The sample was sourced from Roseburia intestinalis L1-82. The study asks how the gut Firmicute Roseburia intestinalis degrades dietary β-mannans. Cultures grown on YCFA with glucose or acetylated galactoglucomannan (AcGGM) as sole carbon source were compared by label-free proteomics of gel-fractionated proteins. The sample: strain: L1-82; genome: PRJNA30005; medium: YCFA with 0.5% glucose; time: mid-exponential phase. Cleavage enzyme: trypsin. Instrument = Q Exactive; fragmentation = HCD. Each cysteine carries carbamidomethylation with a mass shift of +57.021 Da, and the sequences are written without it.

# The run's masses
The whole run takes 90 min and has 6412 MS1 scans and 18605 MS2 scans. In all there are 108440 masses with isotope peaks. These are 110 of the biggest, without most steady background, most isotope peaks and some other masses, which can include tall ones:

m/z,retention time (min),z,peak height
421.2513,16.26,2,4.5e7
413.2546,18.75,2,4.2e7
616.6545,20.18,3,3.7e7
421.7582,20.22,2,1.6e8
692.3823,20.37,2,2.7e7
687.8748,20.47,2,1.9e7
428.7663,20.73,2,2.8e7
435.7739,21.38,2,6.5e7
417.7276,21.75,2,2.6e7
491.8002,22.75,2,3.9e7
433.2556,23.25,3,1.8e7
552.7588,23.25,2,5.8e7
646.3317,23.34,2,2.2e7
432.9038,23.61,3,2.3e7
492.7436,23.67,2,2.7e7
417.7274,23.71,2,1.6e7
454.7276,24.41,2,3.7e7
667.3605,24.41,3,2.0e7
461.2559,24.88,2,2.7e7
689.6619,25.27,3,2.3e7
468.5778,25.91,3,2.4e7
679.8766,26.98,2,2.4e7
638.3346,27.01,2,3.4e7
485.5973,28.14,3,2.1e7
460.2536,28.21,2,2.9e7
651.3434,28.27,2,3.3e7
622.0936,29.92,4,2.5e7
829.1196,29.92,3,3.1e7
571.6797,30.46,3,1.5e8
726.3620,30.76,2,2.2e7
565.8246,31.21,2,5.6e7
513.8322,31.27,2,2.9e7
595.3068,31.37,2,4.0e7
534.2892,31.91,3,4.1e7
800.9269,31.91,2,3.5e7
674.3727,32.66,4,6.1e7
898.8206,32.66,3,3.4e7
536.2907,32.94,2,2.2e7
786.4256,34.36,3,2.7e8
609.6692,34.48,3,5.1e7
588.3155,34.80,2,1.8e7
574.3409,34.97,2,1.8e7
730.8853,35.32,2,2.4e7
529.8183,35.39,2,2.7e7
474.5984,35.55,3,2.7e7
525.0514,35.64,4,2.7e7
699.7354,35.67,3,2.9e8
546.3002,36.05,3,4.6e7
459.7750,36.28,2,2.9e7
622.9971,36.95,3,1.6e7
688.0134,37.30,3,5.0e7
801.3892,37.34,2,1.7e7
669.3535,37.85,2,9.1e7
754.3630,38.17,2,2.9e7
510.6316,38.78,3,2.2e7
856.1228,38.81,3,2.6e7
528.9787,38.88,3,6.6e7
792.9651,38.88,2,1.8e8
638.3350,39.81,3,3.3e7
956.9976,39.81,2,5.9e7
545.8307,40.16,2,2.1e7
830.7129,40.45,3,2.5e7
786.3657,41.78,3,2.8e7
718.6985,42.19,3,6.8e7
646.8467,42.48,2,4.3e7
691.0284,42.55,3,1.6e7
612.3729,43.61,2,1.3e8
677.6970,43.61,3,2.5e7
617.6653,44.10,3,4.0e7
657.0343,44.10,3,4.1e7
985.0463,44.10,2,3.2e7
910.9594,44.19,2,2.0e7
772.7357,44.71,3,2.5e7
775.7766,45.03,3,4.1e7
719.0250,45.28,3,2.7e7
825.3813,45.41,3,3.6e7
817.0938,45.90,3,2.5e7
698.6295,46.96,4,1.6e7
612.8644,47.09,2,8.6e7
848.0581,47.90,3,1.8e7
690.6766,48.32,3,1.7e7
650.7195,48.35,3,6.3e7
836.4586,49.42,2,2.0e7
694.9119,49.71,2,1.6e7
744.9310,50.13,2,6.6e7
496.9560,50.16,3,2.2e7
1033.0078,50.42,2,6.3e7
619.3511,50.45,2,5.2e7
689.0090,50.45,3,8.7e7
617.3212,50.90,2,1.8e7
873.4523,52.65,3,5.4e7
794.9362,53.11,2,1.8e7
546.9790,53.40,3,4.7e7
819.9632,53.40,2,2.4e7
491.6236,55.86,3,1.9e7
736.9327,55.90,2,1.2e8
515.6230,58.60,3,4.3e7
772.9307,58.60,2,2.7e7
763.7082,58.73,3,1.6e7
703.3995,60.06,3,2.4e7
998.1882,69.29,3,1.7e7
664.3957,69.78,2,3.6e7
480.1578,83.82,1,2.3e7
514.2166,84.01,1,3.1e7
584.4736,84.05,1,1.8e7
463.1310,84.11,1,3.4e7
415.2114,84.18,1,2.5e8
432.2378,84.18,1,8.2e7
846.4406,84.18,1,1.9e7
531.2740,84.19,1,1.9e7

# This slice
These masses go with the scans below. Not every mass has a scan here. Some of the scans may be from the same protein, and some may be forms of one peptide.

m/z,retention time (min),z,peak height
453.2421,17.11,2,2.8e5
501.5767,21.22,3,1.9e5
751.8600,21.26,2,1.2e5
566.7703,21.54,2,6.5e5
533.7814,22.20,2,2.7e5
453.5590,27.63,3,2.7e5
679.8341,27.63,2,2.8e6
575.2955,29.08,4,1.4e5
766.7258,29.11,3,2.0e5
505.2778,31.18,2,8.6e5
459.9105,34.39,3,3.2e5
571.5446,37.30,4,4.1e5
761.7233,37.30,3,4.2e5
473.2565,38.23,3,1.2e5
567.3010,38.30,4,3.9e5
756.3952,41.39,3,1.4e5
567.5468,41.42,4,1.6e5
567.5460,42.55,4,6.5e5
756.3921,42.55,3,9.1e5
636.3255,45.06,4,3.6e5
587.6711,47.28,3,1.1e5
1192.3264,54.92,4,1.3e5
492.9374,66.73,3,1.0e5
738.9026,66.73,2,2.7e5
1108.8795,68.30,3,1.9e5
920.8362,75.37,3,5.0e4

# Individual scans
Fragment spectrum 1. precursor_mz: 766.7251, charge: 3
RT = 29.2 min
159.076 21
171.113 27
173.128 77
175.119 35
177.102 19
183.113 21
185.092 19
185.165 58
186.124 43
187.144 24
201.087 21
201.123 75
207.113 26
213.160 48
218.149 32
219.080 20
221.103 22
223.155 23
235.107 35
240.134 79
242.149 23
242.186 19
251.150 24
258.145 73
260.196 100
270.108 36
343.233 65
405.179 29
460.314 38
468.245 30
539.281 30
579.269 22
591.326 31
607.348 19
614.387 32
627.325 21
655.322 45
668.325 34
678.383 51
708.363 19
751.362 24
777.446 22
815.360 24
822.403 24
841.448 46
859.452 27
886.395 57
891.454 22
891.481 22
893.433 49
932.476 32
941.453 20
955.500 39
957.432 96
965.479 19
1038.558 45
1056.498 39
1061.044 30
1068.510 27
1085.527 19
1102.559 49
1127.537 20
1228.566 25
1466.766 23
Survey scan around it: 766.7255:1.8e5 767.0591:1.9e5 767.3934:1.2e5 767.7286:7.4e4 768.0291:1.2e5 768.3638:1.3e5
Fragment annotation: 173.128 a2, 183.113 b2-H2O, 187.144 y3^2, 201.123 b2, 240.134 b3-H2O, 242.186 y2-H2O, 258.145 b3, 260.196 y2, 405.179 int SGIM[+15.9949], 460.314 y4, 591.326 b6-CH4SO, 607.348 y5, 614.387 y6-CH4SO, 627.325 a6, 655.322 b6, 678.383 y6, 777.446 y7-CH4SO, 841.448 y7, 955.500 y8, 1038.558 y9-CH4SO, 1068.510 b10, 1085.527 y9-NH3, 1102.559 y9, 1466.766 y13-CH4SO
Likeliest peptide: ISGIM[+15.9949]HIENGKFNYAM[+15.9949]SILK [very high, 99%]

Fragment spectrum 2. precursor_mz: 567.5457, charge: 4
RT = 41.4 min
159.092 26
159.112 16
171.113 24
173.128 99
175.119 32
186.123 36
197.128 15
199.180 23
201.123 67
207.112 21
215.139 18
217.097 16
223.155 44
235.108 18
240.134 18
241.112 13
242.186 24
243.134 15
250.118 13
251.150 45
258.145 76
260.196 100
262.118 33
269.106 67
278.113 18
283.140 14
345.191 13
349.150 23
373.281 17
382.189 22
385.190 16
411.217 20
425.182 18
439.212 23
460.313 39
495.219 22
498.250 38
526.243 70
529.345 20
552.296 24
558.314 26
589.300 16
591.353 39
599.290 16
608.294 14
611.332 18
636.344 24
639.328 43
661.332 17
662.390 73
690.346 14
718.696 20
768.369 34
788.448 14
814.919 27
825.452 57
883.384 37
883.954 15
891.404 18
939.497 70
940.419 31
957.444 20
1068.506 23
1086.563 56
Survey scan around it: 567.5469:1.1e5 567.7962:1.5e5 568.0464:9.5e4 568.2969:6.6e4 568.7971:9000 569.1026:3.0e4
Compared with scan 1, this peptide measures about 31.00 Da lighter. The peaks in common include scan 1's b2, b3, y2 and y4.
Fragment annotation: 171.113 int GI, 173.128 a2, 186.123 int GK, 201.123 b2, 207.112 int YA-CO, 215.139 int IE-CO, 223.155 int HI-CO, 235.108 int YA, 240.134 b3-H2O, 241.112 int MH-CO, 242.186 y2-H2O, 243.134 int IE, 250.118 int NY-CO, 251.150 int HI, 258.145 b3, 260.196 y2, 262.118 int FN, 269.106 int MH, 278.113 int NY, 349.150 int NYA, 373.281 y3, 382.189 int IMH, 425.182 int FNY, 439.212 int GIMH, 460.313 y4, 495.219 int HIEN[+0.9840], 589.300 y15^3, 591.353 y5, 611.332 a6, 636.344 y11^2, 639.328 b6, 662.390 y6, 718.696 y19^3, 814.919 y14^2, 825.452 y7, 939.497 y8, 1086.563 y9
Likeliest peptide: ISGIMHIEN[+0.9840]GKFNYAMSILK [high, 95%]

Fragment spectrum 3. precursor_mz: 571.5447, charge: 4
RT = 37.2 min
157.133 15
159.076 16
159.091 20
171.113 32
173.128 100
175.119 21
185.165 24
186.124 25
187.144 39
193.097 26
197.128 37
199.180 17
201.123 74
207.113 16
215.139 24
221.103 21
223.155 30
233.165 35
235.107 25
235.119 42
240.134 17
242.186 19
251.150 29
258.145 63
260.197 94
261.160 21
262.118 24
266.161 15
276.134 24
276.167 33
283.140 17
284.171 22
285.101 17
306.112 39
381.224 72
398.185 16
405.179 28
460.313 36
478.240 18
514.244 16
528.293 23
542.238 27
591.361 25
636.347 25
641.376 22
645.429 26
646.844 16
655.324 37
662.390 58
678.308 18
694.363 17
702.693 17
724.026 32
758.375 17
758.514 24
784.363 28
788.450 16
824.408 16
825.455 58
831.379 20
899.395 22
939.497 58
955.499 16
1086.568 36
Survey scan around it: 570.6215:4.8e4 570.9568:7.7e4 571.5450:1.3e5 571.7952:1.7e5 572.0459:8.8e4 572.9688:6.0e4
Against scan 1, this peptide measures about 15.00 Da lighter. Shared peaks include scan 1's b2, b3, b6, y2, y3^2 and y4.
Fragment annotation: 171.113 int GI, 173.128 a2, 186.124 int GK, 187.144 y3^2, 201.123 b2, 207.113 int YA-CO, 223.155 int HI-CO, 235.107 int YA, 240.134 b3-H2O, 242.186 y2-H2O, 251.150 int HI, 258.145 b3, 260.197 y2, 262.118 int FN, 285.101 int M[+15.9949]H, 398.185 int IM[+15.9949]H, 405.179 int SGIM[+15.9949], 460.313 y4, 636.347 y11^2, 655.324 b6, 662.390 y6, 724.026 y19^3, 758.375 y13^2, 825.455 y7, 939.497 y8, 1086.568 y9
Likeliest peptide: ISGIM[+15.9949]HIEN[+0.9840]GKFNYAMSILK [high, 95%]

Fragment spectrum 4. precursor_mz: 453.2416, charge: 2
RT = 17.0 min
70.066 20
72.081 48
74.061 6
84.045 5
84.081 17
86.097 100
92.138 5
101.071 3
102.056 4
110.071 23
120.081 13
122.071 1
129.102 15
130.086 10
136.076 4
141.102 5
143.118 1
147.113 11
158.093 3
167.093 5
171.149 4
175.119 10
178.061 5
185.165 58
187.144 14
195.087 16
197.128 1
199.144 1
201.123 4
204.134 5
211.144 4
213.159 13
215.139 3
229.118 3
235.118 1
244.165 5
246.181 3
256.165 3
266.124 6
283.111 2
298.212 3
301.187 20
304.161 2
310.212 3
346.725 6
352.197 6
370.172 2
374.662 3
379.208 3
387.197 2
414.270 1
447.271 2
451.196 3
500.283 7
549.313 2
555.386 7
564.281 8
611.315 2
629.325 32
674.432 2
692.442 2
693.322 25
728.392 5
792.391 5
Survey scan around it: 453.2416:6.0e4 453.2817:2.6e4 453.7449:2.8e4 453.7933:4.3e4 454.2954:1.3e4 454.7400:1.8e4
Fragment annotation: 72.081 imm(V), 84.045 imm(E-H2O), 86.097 imm(L/I), 102.056 imm(E), 158.093 y1-NH3, 175.119 y1, 185.165 a2, 201.123 int VE-CO, 213.159 b2, 229.118 int VE, 304.161 y2, 387.197 y3-CH4SO, 451.196 y3, 500.283 y4-CH4SO, 564.281 y4, 629.325 y5-CH4SO, 693.322 y5, 728.392 y6-CH4SO, 792.391 y6
Likeliest peptide: LVEIM[+15.9949]ER [very high, 99%]

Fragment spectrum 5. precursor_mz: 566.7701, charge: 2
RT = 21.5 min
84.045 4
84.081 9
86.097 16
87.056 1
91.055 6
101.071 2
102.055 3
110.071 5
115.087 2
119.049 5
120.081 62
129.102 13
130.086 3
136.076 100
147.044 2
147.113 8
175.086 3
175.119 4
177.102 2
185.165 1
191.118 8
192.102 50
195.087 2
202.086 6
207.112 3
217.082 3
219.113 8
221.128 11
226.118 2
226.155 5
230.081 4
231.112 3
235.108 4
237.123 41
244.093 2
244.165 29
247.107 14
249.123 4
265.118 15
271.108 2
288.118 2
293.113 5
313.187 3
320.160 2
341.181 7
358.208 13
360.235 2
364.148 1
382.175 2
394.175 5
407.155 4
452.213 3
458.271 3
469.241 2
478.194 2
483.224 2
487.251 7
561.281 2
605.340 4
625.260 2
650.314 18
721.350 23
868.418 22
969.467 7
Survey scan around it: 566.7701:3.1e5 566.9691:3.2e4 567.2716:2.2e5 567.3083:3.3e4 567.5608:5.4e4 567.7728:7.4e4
Fragment annotation: 84.045 imm(E-H2O), 84.081 imm(K-NH3), 87.056 imm(N), 102.055 imm(E), 120.081 imm(F), 129.102 y1-H2O, 130.086 y1-NH3, 136.076 imm(Y), 147.113 y1, 191.118 int FA-CO, 207.112 int AY-CO, 219.113 int FA, 221.128 int TF-CO, 226.155 y2-H2O, 231.112 int TF-H2O, 235.108 int AY, 237.123 a2, 244.093 int EN, 244.165 y2, 247.107 b2-H2O, 249.123 int TF, 265.118 b2, 293.113 int YE, 320.160 int TFA, 341.181 y3-NH3, 358.208 y3, 364.148 int AYE, 382.175 int FAY, 394.175 b3-H2O, 407.155 int YEN, 469.241 y4-H2O, 478.194 int AYEN, 483.224 b4, 487.251 y4, 650.314 y5, 721.350 y6, 868.418 y7, 969.467 y8
Likeliest peptide: YTFAYENPK [very high, 99%]

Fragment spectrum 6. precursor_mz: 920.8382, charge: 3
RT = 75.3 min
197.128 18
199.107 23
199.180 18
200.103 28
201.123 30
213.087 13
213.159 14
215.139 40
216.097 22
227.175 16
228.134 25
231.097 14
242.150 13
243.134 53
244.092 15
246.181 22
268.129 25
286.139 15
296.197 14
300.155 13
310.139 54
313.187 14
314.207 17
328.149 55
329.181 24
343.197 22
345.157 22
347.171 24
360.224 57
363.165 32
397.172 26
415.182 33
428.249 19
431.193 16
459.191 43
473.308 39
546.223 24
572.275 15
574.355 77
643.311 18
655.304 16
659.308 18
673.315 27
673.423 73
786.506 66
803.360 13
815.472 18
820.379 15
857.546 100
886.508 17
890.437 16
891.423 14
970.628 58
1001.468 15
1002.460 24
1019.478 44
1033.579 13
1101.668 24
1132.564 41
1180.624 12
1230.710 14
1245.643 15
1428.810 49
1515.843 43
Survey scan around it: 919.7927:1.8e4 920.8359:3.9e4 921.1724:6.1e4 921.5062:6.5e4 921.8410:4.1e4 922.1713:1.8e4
Fragment annotation: 199.107 int PT, 199.180 int II-CO, 200.103 int AQ, 201.123 int IS, 213.087 int ET-H2O, 213.159 int LV, 215.139 a2, 216.097 int TN, 227.175 int II, 228.134 int LN, 231.097 int ET, 242.150 int QI, 243.134 b2, 246.181 y2, 268.129 int SPT-H2O, 286.139 int SPT, 296.197 int IIS-H2O, 310.139 int PTE-H2O, 313.187 int AQI, 314.207 int IIS, 328.149 int PTE, 329.181 int TLN, 343.197 y3-NH3, 345.157 int SQF-H2O, 347.171 int QFA, 360.224 y3, 363.165 int SQF, 415.182 int SPTE, 428.249 int VTLN, 459.191 int PTEM, 473.308 y4, 572.275 int PTEMI, 574.355 y5, 643.311 int PTEMIA, 655.304 b6-H2O, 673.315 b6, 673.423 y6, 786.506 y7, 803.360 b7-NH3, 820.379 b7, 857.546 y8, 891.423 b8, 970.628 y9, 1001.468 b9-H2O, 1002.460 b9-NH3, 1019.478 b9, 1101.668 y10, 1132.564 b10, 1230.710 y11, 1245.643 b11, 1428.810 y13, 1515.843 y14
Likeliest peptide: IETNSQFAQIISPTEMIALVTLNVK [very high, 99%]

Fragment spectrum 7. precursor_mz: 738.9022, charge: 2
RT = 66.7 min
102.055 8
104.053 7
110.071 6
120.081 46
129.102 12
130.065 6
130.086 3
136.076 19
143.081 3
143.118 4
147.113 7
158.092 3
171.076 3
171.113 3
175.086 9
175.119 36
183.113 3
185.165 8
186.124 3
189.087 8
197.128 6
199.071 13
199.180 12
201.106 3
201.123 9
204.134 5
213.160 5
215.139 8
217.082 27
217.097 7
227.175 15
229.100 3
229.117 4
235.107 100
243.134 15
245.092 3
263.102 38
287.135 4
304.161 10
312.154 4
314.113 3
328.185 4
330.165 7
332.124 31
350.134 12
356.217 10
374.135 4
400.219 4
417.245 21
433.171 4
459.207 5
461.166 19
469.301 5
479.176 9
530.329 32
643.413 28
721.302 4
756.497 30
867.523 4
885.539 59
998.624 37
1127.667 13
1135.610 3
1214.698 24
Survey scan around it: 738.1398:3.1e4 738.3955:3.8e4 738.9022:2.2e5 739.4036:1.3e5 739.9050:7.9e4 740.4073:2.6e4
Fragment annotation: 102.055 imm(E), 120.081 imm(F), 158.092 y1-NH3, 175.119 y1, 189.087 int SE-CO, 199.071 int SE-H2O, 199.180 int LL-CO, 215.139 int EI-CO, 217.082 int SE, 227.175 int LL, 235.107 a2, 243.134 int EI, 245.092 b2-H2O, 263.102 b2, 287.135 y2-NH3, 304.161 y2, 312.154 int SEI-H2O, 330.165 int SEI, 332.124 b3-H2O, 350.134 b3, 356.217 int IEL, 400.219 y3-NH3, 417.245 y3, 459.207 int SEIE, 461.166 b4-H2O, 469.301 int IELL, 479.176 b4, 530.329 y4, 643.413 y5, 721.302 b6, 756.497 y6, 867.523 y7-H2O, 885.539 y7, 998.624 y8, 1127.667 y9, 1214.698 y10
Likeliest peptide: DFSEIELLIIER [very high, 99%]

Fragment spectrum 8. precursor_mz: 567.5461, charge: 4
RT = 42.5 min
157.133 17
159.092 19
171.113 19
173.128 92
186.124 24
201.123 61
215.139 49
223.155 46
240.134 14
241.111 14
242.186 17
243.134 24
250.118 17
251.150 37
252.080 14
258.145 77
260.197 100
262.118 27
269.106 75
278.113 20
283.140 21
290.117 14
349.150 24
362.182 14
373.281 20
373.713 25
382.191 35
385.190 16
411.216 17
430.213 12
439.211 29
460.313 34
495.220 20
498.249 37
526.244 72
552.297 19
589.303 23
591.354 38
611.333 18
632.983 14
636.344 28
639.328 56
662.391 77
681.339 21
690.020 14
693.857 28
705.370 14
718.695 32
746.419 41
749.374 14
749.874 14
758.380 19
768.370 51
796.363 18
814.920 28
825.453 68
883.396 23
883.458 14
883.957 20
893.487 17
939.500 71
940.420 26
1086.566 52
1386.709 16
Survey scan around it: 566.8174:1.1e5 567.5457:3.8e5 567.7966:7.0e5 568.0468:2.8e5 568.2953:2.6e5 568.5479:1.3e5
The same precursor as scan 2. Recurring here: that scan's y6, y7, y8, y9, y11^2, y14^2, y15^3 and y19^3.
Fragment annotation: 171.113 int GI, 173.128 a2, 186.124 int GK, 201.123 b2, 215.139 int IE-CO, 223.155 int HI-CO, 240.134 b3-H2O, 241.111 int MH-CO, 242.186 y2-H2O, 243.134 int IE, 250.118 int NY-CO, 251.150 int HI, 258.145 b3, 260.197 y2, 262.118 int FN, 269.106 int MH, 278.113 int NY, 290.117 int AMS, 349.150 int NYA, 373.281 y3, 382.191 int IMH, 439.211 int GIMH, 460.313 y4, 495.220 int HIEN[+0.9840], 589.303 y15^3, 591.354 y5, 611.333 a6, 632.983 y16^3, 636.344 y11^2, 639.328 b6, 662.391 y6, 693.857 y12^2, 718.695 y19^3, 749.374 y13-H2O^2, 749.874 y13-H2O^2 iso1, 758.380 y13^2, 814.920 y14^2, 825.453 y7, 883.458 y15^2, 883.957 y15^2 iso1, 939.500 y8, 1086.566 y9, 1386.709 y12
Likeliest peptide: ISGIMHIEN[+0.9840]GKFNYAMSILK [very high, 99%]

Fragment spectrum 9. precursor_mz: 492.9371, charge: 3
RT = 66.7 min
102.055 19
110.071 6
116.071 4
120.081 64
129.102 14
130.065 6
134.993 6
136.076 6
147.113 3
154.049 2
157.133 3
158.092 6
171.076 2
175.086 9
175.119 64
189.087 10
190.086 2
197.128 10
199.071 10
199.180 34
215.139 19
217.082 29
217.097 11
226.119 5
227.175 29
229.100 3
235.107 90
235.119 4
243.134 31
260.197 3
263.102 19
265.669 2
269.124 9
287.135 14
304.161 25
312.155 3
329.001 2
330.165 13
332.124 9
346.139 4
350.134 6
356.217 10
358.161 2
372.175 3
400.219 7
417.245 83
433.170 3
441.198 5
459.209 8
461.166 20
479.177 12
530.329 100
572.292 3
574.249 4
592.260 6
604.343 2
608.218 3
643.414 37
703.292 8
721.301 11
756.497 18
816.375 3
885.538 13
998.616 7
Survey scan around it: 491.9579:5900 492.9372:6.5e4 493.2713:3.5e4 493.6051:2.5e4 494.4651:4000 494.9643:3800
Same neutral mass as scan 7, at another charge and at about the same time. Shared peaks include that scan's y1, y2, y3, y4, y5, y6, y7 and y8.
Fragment annotation: 102.055 imm(E), 120.081 imm(F), 158.092 y1-NH3, 175.119 y1, 189.087 int SE-CO, 199.071 int SE-H2O, 199.180 int LL-CO, 215.139 int EI-CO, 217.082 int SE, 227.175 int LL, 235.107 a2, 243.134 int EI, 263.102 b2, 265.669 y4^2, 287.135 y2-NH3, 304.161 y2, 312.155 int SEI-H2O, 330.165 int SEI, 332.124 b3-H2O, 350.134 b3, 356.217 int IEL, 372.175 int EIE, 400.219 y3-NH3, 417.245 y3, 459.209 int SEIE, 461.166 b4-H2O, 479.177 b4, 530.329 y4, 574.249 b5-H2O, 592.260 b5, 643.414 y5, 703.292 b6-H2O, 721.301 b6, 756.497 y6, 816.375 b7-H2O, 885.538 y7, 998.616 y8
Likeliest peptide: DFSEIELLIIER [very high, 99%]

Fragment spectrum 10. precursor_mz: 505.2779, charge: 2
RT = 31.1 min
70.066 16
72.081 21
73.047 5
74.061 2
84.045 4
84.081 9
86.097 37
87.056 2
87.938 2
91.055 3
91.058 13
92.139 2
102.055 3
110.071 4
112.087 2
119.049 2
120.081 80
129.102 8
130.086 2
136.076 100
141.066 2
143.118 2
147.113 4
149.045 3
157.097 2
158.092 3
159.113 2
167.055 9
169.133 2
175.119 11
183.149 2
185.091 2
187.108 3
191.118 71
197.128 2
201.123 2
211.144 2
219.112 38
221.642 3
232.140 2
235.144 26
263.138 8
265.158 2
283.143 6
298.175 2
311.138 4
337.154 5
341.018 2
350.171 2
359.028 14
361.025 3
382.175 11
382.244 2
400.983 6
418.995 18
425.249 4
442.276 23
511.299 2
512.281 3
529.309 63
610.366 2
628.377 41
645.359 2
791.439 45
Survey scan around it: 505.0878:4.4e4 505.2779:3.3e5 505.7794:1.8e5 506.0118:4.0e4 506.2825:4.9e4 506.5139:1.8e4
Fragment annotation: 70.066 imm(P), 72.081 imm(V), 86.097 imm(L/I), 112.087 imm(R-NH3), 120.081 imm(F), 136.076 imm(Y), 157.097 int SP-CO, 158.092 y1-NH3, 159.113 int VS-CO, 175.119 y1, 183.149 int PL-CO, 185.091 int SP, 187.108 int VS, 191.118 a2, 211.144 int PL, 219.112 b2, 221.642 y4^2, 232.140 y2, 235.144 int YV-CO, 263.138 int YV, 265.158 y5^2, 283.143 int FY-CO, 298.175 int SPL, 311.138 int FY, 350.171 int YVS, 382.175 b3, 425.249 y4-NH3, 442.276 y4, 511.299 y5-H2O, 512.281 y5-NH3, 529.309 y5, 610.366 y6-H2O, 628.377 y6, 791.439 y7
Likeliest peptide: AFYVSPLGR [very high, 99%]

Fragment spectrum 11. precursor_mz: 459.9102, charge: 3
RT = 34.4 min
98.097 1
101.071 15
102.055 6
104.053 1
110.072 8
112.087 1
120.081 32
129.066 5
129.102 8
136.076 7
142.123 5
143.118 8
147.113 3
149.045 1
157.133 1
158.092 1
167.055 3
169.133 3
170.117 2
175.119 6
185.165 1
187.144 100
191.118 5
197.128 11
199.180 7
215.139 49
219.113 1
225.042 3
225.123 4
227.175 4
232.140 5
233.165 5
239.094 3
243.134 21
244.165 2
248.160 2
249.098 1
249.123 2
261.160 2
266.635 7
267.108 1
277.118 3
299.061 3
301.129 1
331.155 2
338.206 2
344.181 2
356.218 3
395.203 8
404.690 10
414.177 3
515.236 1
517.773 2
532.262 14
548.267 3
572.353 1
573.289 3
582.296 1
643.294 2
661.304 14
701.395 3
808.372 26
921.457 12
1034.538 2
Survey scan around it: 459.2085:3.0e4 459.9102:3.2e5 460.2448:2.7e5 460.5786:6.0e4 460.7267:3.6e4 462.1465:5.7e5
Fragment annotation: 102.055 imm(E), 110.072 imm(H), 112.087 imm(R-NH3), 120.081 imm(F), 136.076 imm(Y), 158.092 y1-NH3, 175.119 y1, 187.144 a2, 197.128 b2-H2O, 199.180 int II-CO, 215.139 b2, 225.123 int LE-H2O, 227.175 int II, 232.140 y2, 233.165 int IF-CO, 243.134 int LE, 249.098 int EH-H2O, 249.123 int FE-CO, 261.160 int IF, 266.635 y4^2, 267.108 int EH, 277.118 int FE, 301.129 int HY, 331.155 y5^2, 338.206 int LEI-H2O, 344.181 b3, 356.218 int LEI, 395.203 y3, 404.690 y6^2, 414.177 int FEH, 515.236 y4-NH3, 517.773 y8^2, 532.262 y4, 573.289 y9-H2O^2, 582.296 y9^2, 643.294 y5-H2O, 661.304 y5, 808.372 y6, 921.457 y7, 1034.538 y8
Likeliest peptide: TLEIIFEHYGR [very high, 99%]

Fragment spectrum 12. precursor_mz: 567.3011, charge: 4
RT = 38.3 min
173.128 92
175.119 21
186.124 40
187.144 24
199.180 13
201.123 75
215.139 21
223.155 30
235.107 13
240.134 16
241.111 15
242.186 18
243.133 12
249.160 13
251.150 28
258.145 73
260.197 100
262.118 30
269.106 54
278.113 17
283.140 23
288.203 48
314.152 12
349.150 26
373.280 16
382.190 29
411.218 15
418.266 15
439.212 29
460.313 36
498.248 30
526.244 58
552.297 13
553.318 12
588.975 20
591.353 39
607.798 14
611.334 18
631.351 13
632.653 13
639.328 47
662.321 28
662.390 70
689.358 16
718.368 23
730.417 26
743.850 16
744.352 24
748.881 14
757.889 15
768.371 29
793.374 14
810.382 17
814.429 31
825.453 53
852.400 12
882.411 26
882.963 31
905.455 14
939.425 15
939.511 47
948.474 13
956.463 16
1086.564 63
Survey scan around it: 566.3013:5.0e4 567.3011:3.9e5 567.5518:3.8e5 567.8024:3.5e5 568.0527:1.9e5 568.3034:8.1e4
Compared with scan 2, this peptide measures about 0.98 Da lighter. Shared peaks include that scan's b6, y2, y3, y4, y5, y6, y7 and y9. Shifted by that mass, divided by the ion's charge: that scan's y14^2 to 814.429, y15^3 to 588.975, y19^3 to 718.368.
Fragment annotation: 173.128 a2, 186.124 int GK, 187.144 y3^2, 201.123 b2, 215.139 int IE-CO, 223.155 int HI-CO, 235.107 int YA, 240.134 b3-H2O, 241.111 int MH-CO, 242.186 y2-H2O, 243.133 int IE, 251.150 int HI, 258.145 b3, 260.197 y2, 262.118 int FN, 269.106 int MH, 278.113 int NY, 349.150 int NYA, 373.280 y3, 382.190 int IMH, 439.212 int GIMH, 460.313 y4, 498.248 b9^2, 588.975 y15^3, 591.353 y5, 611.334 a6, 632.653 y16^3, 639.328 b6, 662.390 y6, 689.358 y18^3, 718.368 y19^3, 748.881 y13-H2O^2, 757.889 y13^2, 814.429 y14^2, 825.453 y7, 882.963 y15^2, 948.474 y16^2, 1086.564 y9
Likeliest peptide: ISGIMHIENGKFNYAMSILK [very high, 99%]

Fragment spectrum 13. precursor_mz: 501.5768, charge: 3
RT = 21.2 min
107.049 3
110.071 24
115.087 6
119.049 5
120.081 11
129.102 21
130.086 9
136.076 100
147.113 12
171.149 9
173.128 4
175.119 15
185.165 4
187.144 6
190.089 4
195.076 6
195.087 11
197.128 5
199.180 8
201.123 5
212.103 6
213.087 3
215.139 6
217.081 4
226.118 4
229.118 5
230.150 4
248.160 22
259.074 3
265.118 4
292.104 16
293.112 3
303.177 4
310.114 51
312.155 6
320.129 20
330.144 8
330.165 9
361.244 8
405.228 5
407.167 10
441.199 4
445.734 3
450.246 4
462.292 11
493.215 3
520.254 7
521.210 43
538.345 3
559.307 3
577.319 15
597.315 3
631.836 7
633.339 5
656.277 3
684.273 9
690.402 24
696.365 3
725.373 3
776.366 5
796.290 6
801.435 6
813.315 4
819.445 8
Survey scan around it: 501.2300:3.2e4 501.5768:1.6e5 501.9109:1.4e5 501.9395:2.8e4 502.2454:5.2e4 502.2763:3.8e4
Fragment annotation: 110.071 imm(H), 129.102 y1-H2O, 130.086 y1-NH3, 136.076 imm(Y), 147.113 y1, 187.144 int TL-CO, 195.087 b2, 197.128 int TL-H2O, 201.123 int LD-CO, 212.103 int PN, 213.087 int DP, 215.139 int TL, 217.081 int DT, 229.118 int LD, 230.150 y2-H2O, 248.160 y2, 265.118 int YE-CO, 292.104 b3-H2O, 293.112 int YE, 310.114 b3, 312.155 int LDT-H2O, 330.165 int LDT, 361.244 y3, 407.167 b4, 462.292 y4, 493.215 a5, 521.210 b5, 559.307 y5-H2O, 577.319 y5, 656.277 a6, 684.273 b6, 690.402 y6, 796.290 b7-NH3, 801.435 y7-H2O, 813.315 b7, 819.445 y7
Likeliest peptide: HGDPNYELDTLTK [very high, 99%]

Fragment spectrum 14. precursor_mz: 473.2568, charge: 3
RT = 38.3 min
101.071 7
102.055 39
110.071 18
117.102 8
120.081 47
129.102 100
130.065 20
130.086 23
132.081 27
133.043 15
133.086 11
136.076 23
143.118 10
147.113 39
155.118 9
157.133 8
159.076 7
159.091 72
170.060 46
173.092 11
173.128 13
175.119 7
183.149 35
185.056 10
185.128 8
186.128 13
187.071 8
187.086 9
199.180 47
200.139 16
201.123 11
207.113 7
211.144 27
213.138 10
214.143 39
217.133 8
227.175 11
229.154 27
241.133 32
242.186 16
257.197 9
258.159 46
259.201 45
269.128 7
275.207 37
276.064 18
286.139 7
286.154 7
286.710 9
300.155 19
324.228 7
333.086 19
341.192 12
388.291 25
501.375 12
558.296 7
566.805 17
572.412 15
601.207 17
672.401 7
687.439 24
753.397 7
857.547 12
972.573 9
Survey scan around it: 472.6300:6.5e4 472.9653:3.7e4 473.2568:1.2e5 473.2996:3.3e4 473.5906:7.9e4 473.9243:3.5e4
Fragment annotation: 129.102 y1-H2O, 130.086 y1-NH3, 133.043 imm(C(cam)), 147.113 y1, 159.091 imm(W), 257.197 y2-H2O, 258.159 a2, 275.207 y2, 286.139 int DGL, 286.154 b2, 286.710 y5^2, 300.155 int LDA, 333.086 int CDG, 388.291 y3, 501.375 y4, 558.296 y10-NH3^2, 566.805 y10^2, 572.412 y5, 687.439 y6, 857.547 y8, 972.573 y9
Likeliest peptide: WVCDGLDALLKK [very high, 99%]

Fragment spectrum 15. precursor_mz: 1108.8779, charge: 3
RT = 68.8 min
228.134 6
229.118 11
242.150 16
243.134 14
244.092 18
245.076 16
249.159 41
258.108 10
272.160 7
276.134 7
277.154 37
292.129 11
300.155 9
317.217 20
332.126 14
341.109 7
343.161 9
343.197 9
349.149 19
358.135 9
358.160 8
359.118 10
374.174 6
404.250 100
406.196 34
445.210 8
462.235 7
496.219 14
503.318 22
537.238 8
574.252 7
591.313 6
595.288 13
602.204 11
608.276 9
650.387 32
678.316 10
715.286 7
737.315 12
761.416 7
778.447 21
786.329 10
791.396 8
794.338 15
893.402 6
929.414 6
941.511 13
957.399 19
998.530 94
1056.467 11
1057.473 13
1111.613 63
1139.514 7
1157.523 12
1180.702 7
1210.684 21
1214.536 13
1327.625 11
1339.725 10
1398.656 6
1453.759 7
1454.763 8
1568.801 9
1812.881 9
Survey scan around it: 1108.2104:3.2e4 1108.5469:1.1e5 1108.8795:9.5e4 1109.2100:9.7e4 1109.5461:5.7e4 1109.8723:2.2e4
Fragment annotation: none
Likeliest peptide: no confident match

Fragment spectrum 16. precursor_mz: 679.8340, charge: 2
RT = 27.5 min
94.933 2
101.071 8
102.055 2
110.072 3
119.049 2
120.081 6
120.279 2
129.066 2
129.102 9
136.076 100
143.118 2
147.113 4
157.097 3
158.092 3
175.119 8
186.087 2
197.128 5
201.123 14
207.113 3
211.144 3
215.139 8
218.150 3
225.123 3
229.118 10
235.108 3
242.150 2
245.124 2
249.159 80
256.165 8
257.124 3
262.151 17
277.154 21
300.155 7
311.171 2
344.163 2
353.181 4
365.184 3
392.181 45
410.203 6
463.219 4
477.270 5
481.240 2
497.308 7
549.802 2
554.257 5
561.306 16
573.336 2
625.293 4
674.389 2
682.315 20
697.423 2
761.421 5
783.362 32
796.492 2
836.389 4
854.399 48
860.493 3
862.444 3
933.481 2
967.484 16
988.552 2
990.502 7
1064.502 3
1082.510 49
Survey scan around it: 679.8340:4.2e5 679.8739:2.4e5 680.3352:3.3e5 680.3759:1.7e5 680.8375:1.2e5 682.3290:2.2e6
Fragment annotation: 101.071 int GA-CO, 102.055 imm(E), 129.066 int GA, 136.076 imm(Y), 158.092 y1-NH3, 175.119 y1, 201.123 int ID-CO, 207.113 int AY-CO, 229.118 int ID, 235.108 int AY, 245.124 y2-NH3, 249.159 a2, 262.151 y2, 277.154 b2, 300.155 int DIA, 392.181 b3, 554.257 y4, 625.293 y5, 682.315 y6, 783.362 y7, 836.389 y8-H2O, 854.399 y8, 967.484 y9, 1064.502 y10-H2O, 1082.510 y10
Likeliest peptide: YIDIATGAYESR [very high, 99%]
Probable second peptide in the scan: VGVIGAGTMGQGIAK, 2+, precursor 679.88. Ions: 147.113 y1, 157.097 b2, 218.150 y2, 256.165 b3, 497.308 b6, 573.336 y6, 862.444 y9, 933.481 y10, 990.502 y11

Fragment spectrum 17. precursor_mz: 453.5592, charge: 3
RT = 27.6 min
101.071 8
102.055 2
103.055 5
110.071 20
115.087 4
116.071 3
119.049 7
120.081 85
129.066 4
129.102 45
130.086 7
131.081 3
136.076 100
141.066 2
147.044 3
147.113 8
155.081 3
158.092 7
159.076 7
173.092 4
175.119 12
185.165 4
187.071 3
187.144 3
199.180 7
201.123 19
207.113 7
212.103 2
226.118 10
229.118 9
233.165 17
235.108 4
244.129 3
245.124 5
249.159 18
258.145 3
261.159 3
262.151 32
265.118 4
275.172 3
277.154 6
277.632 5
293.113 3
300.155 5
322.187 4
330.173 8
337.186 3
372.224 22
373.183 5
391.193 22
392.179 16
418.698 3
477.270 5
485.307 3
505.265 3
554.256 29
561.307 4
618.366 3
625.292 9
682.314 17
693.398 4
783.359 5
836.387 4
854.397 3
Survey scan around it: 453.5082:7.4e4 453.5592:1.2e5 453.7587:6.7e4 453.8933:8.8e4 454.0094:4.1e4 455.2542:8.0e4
Same neutral mass as scan 16, at another charge and at about the same time. The peaks in common include that scan's b3, y1, y2, y4, y5, y6, y7 and y8.
Fragment annotation: 101.071 int GA-CO, 102.055 imm(E), 129.066 int GA, 131.081 int TG-CO, 136.076 imm(Y), 141.066 int TG-H2O, 155.081 int AT-H2O, 158.092 y1-NH3, 159.076 int TG, 173.092 int AT, 175.119 y1, 201.123 int ID-CO, 207.113 int AY-CO, 229.118 int ID, 235.108 int AY, 245.124 y2-NH3, 249.159 a2, 262.151 y2, 265.118 int YE-CO, 277.154 b2, 277.632 y4^2, 293.113 int YE, 300.155 int DIA, 373.183 y3-H2O, 391.193 y3, 392.179 b3, 418.698 y8-H2O^2, 477.270 a4, 505.265 b4, 554.256 y4, 625.292 y5, 682.314 y6, 783.359 y7, 836.387 y8-H2O, 854.397 y8
Likeliest peptide: YIDIATGAYESR [very high, 99%]

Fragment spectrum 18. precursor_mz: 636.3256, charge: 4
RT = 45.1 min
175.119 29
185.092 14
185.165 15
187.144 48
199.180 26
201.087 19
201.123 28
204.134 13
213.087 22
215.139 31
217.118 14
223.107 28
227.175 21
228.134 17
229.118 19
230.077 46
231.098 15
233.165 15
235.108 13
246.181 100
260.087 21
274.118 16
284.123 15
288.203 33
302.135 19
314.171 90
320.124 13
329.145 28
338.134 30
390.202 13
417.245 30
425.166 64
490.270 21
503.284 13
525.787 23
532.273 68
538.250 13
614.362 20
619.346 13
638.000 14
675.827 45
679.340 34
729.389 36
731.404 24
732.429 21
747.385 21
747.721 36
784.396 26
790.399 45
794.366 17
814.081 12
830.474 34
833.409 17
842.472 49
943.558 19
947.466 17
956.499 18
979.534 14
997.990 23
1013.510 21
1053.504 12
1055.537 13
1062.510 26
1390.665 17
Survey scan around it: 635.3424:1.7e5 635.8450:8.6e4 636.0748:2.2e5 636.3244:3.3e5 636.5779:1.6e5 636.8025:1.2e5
Fragment annotation: 246.181 y2, 284.123 b3-H2O, 302.135 b3, 490.270 y8^2, 525.787 y9^2, 614.362 y5, 729.389 y6, 747.385 y18^3, 747.721 y18^3 iso1, 790.399 y19^3, 814.081 y20^3, 842.472 y7, 979.534 y8, 1013.510 y16^2
Likeliest peptide: TAETLDWLREFEAHIDRPDVK with an M+1 precursor [very high, 99%]

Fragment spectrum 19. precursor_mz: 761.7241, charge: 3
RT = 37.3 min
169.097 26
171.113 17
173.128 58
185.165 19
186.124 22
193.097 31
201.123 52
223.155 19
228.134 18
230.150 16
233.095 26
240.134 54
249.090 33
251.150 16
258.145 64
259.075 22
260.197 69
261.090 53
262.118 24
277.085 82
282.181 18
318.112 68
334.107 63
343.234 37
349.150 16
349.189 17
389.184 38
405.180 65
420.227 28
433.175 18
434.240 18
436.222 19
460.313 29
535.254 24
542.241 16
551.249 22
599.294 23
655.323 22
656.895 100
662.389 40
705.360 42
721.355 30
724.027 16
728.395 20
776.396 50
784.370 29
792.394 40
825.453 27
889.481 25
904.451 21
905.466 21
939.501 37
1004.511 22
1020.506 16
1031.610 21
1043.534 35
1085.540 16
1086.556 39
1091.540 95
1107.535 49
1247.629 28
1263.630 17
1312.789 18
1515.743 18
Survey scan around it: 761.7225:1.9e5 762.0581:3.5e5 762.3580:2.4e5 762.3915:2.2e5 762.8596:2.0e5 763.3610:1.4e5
The same neutral mass as scan 3, in a different charge state and at about the same time. Recurring here: that scan's b6, y2, y4, y6, y7, y8, y9 and y19^3.
Fragment annotation: 173.128 a2, 201.123 b2, 230.150 a3, 240.134 b3-H2O, 258.145 b3, 260.197 y2, 349.150 int NYA, 405.180 int SGIM[+15.9949], 460.313 y4, 535.254 b10^2, 599.294 b11^2, 655.323 b6, 662.389 y6, 724.027 y19^3, 825.453 y7, 939.501 y8, 1004.511 y17-H2O^2, 1085.540 y19^2, 1086.556 y9, 1515.743 y13
Likeliest peptide: ISGIM[+15.9949]HIEN[+0.9840]GKFNYAMSILK [high, 90%]

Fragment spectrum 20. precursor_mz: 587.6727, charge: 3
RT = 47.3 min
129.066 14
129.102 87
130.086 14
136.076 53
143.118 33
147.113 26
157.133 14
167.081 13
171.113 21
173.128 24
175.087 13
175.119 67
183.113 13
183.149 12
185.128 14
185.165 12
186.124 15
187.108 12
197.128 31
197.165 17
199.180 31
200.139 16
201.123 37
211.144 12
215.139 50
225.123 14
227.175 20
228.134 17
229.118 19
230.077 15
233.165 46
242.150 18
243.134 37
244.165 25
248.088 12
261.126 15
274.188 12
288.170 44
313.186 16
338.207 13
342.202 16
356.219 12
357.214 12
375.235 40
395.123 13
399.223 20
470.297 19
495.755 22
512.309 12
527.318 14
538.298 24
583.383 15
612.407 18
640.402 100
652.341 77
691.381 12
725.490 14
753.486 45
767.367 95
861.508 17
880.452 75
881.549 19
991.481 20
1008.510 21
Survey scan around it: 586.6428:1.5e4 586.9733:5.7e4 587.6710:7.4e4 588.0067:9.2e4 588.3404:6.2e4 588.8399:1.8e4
Fragment annotation: 136.076 imm(Y), 143.118 int LG-CO, 171.113 int LG, 173.128 int TV-CO, 175.119 y1, 183.113 int TV-H2O, 199.180 int IL-CO, 201.123 int TV, 227.175 int IL, 229.118 int ID, 230.077 int DN, 242.150 int IQ, 274.188 y2, 342.202 int IDI, 357.214 b3, 375.235 y3, 399.223 int DILG, 470.297 b4, 495.755 y8-H2O^2, 538.298 y4, 583.383 b5, 612.407 a6, 640.402 b6, 652.341 y5, 725.490 a7, 753.486 b7, 767.367 y6, 880.452 y7, 881.549 b8, 991.481 y8-NH3, 1008.510 y8
Likeliest peptide: KIDILGIQLDNYTVR [very high, 99%]

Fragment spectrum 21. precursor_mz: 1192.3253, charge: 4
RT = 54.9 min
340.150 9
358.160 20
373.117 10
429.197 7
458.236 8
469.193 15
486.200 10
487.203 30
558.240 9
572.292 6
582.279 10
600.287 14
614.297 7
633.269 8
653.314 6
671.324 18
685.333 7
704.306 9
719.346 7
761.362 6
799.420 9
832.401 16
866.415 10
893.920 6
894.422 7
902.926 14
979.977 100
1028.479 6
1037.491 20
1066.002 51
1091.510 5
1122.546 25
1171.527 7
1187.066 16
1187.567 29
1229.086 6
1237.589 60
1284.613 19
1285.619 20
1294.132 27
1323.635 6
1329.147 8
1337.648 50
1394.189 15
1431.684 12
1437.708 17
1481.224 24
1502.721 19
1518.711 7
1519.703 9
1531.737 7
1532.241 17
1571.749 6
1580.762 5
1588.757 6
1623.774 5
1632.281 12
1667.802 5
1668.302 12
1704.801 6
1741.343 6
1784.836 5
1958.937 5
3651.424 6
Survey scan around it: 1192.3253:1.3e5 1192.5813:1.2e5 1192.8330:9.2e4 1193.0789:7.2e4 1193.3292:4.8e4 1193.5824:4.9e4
Fragment annotation: none
Likeliest peptide: unassigned

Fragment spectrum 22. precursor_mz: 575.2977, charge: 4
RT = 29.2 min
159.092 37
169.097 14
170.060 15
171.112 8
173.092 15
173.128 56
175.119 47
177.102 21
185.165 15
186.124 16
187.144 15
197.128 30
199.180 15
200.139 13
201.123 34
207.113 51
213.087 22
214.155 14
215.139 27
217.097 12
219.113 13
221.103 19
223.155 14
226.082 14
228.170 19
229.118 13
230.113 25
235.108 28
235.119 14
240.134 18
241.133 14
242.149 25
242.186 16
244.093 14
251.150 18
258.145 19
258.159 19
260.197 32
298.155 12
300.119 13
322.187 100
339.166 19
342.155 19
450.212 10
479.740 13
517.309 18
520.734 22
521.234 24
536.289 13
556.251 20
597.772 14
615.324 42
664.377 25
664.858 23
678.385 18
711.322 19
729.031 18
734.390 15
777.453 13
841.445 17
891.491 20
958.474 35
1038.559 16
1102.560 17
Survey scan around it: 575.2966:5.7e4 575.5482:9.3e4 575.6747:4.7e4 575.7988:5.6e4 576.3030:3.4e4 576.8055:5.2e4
Same neutral mass as scan 1, in a different charge state and at about the same time. Recurring here: scan 1's b2, b3, y2, y3^2, y6, y7 and y9.
Fragment annotation: 173.128 a2, 187.144 y3^2, 201.123 b2, 240.134 b3-H2O, 242.186 y2-H2O, 258.145 b3, 260.197 y2, 678.385 y6, 729.031 y19^3, 777.453 y7-CH4SO, 841.445 y7, 891.491 y8-CH4SO, 1038.559 y9-CH4SO, 1102.560 y9
Likeliest peptide: ISGIM[+15.9949]HIENGKFNYAM[+15.9949]SILK [high, 90%]

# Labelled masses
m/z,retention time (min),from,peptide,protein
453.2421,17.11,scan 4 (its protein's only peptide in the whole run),LVEIM[+15.9949]ER,rpsQ (rests on one peptide)
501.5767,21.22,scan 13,HGDPNYELDTLTK,Phosphoglycerate mutase family protein (C7GHE1)
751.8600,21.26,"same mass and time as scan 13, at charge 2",HGDPNYELDTLTK,Phosphoglycerate mutase family protein (C7GHE1)
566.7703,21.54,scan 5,YTFAYENPK,Inosine monophosphate cyclohydrolase-like domain-containing protein (A0AAQ2Z8L9)
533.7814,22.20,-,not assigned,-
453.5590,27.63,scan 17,YIDIATGAYESR,Inosine monophosphate cyclohydrolase-like domain-containing protein (A0AAQ2Z8L9)
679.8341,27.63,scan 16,YIDIATGAYESR,Inosine monophosphate cyclohydrolase-like domain-containing protein (A0AAQ2Z8L9)
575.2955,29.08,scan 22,ISGIM[+15.9949]HIENGKFNYAM[+15.9949]SILK,Inosine monophosphate cyclohydrolase-like domain-containing protein (A0AAQ2Z8L9)
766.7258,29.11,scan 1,ISGIM[+15.9949]HIENGKFNYAM[+15.9949]SILK,Inosine monophosphate cyclohydrolase-like domain-containing protein (A0AAQ2Z8L9)
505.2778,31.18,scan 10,AFYVSPLGR,Phosphoglycerate mutase family protein (C7GHE1)
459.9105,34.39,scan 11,TLEIIFEHYGR,fliM
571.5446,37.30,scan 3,ISGIM[+15.9949]HIEN[+0.9840]GKFNYAMSILK,Inosine monophosphate cyclohydrolase-like domain-containing protein (A0AAQ2Z8L9)
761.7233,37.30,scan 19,ISGIM[+15.9949]HIEN[+0.9840]GKFNYAMSILK,Inosine monophosphate cyclohydrolase-like domain-containing protein (A0AAQ2Z8L9)
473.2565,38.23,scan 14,WVCDGLDALLKK,Phosphoglycerate mutase family protein (C7GHE1)
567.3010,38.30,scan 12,ISGIMHIENGKFNYAMSILK,Inosine monophosphate cyclohydrolase-like domain-containing protein (A0AAQ2Z8L9)
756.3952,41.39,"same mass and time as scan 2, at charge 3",ISGIMHIEN[+0.9840]GKFNYAMSILK,Inosine monophosphate cyclohydrolase-like domain-containing protein (A0AAQ2Z8L9)
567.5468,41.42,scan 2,ISGIMHIEN[+0.9840]GKFNYAMSILK,Inosine monophosphate cyclohydrolase-like domain-containing protein (A0AAQ2Z8L9)
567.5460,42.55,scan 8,ISGIMHIEN[+0.9840]GKFNYAMSILK,Inosine monophosphate cyclohydrolase-like domain-containing protein (A0AAQ2Z8L9)
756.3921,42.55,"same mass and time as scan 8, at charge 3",ISGIMHIEN[+0.9840]GKFNYAMSILK,Inosine monophosphate cyclohydrolase-like domain-containing protein (A0AAQ2Z8L9)
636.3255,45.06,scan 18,TAETLDWLREFEAHIDRPDVK with an M+1 precursor,Phosphoglycerate mutase family protein (C7GHE1)
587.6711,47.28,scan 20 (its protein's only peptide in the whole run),KIDILGIQLDNYTVR,tarA (rests on one peptide)
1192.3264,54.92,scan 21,not assigned,-
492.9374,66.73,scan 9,DFSEIELLIIER,fliM
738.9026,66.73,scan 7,DFSEIELLIIER,fliM
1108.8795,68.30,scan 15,not assigned,-
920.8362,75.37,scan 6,IETNSQFAQIISPTEMIALVTLNVK,fliM

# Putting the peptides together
- Scans 1, 2, 3, 5, 8, 12, 16, 17, 19 and 22: 3 peptides of Inosine monophosphate cyclohydrolase-like domain-containing protein (RIL182_03083, A0AAQ2Z8L9). These scans cover residues 125-144, 156-164 and 220-231 of its 237 residues.
- Scans 6, 7, 9 and 11: 3 peptides of Flagellar motor switch protein FliM (fliM, C7GBU8). These scans cover residues 53-63, 143-154 and 180-204 of its 326 residues.
- Scans 10, 13, 14 and 18: 4 peptides of Phosphoglycerate mutase family protein (ROSINTL182_09362, C7GHE1). These scans cover residues 8-20, 40-48, 63-83 and 126-137 of its 242 residues.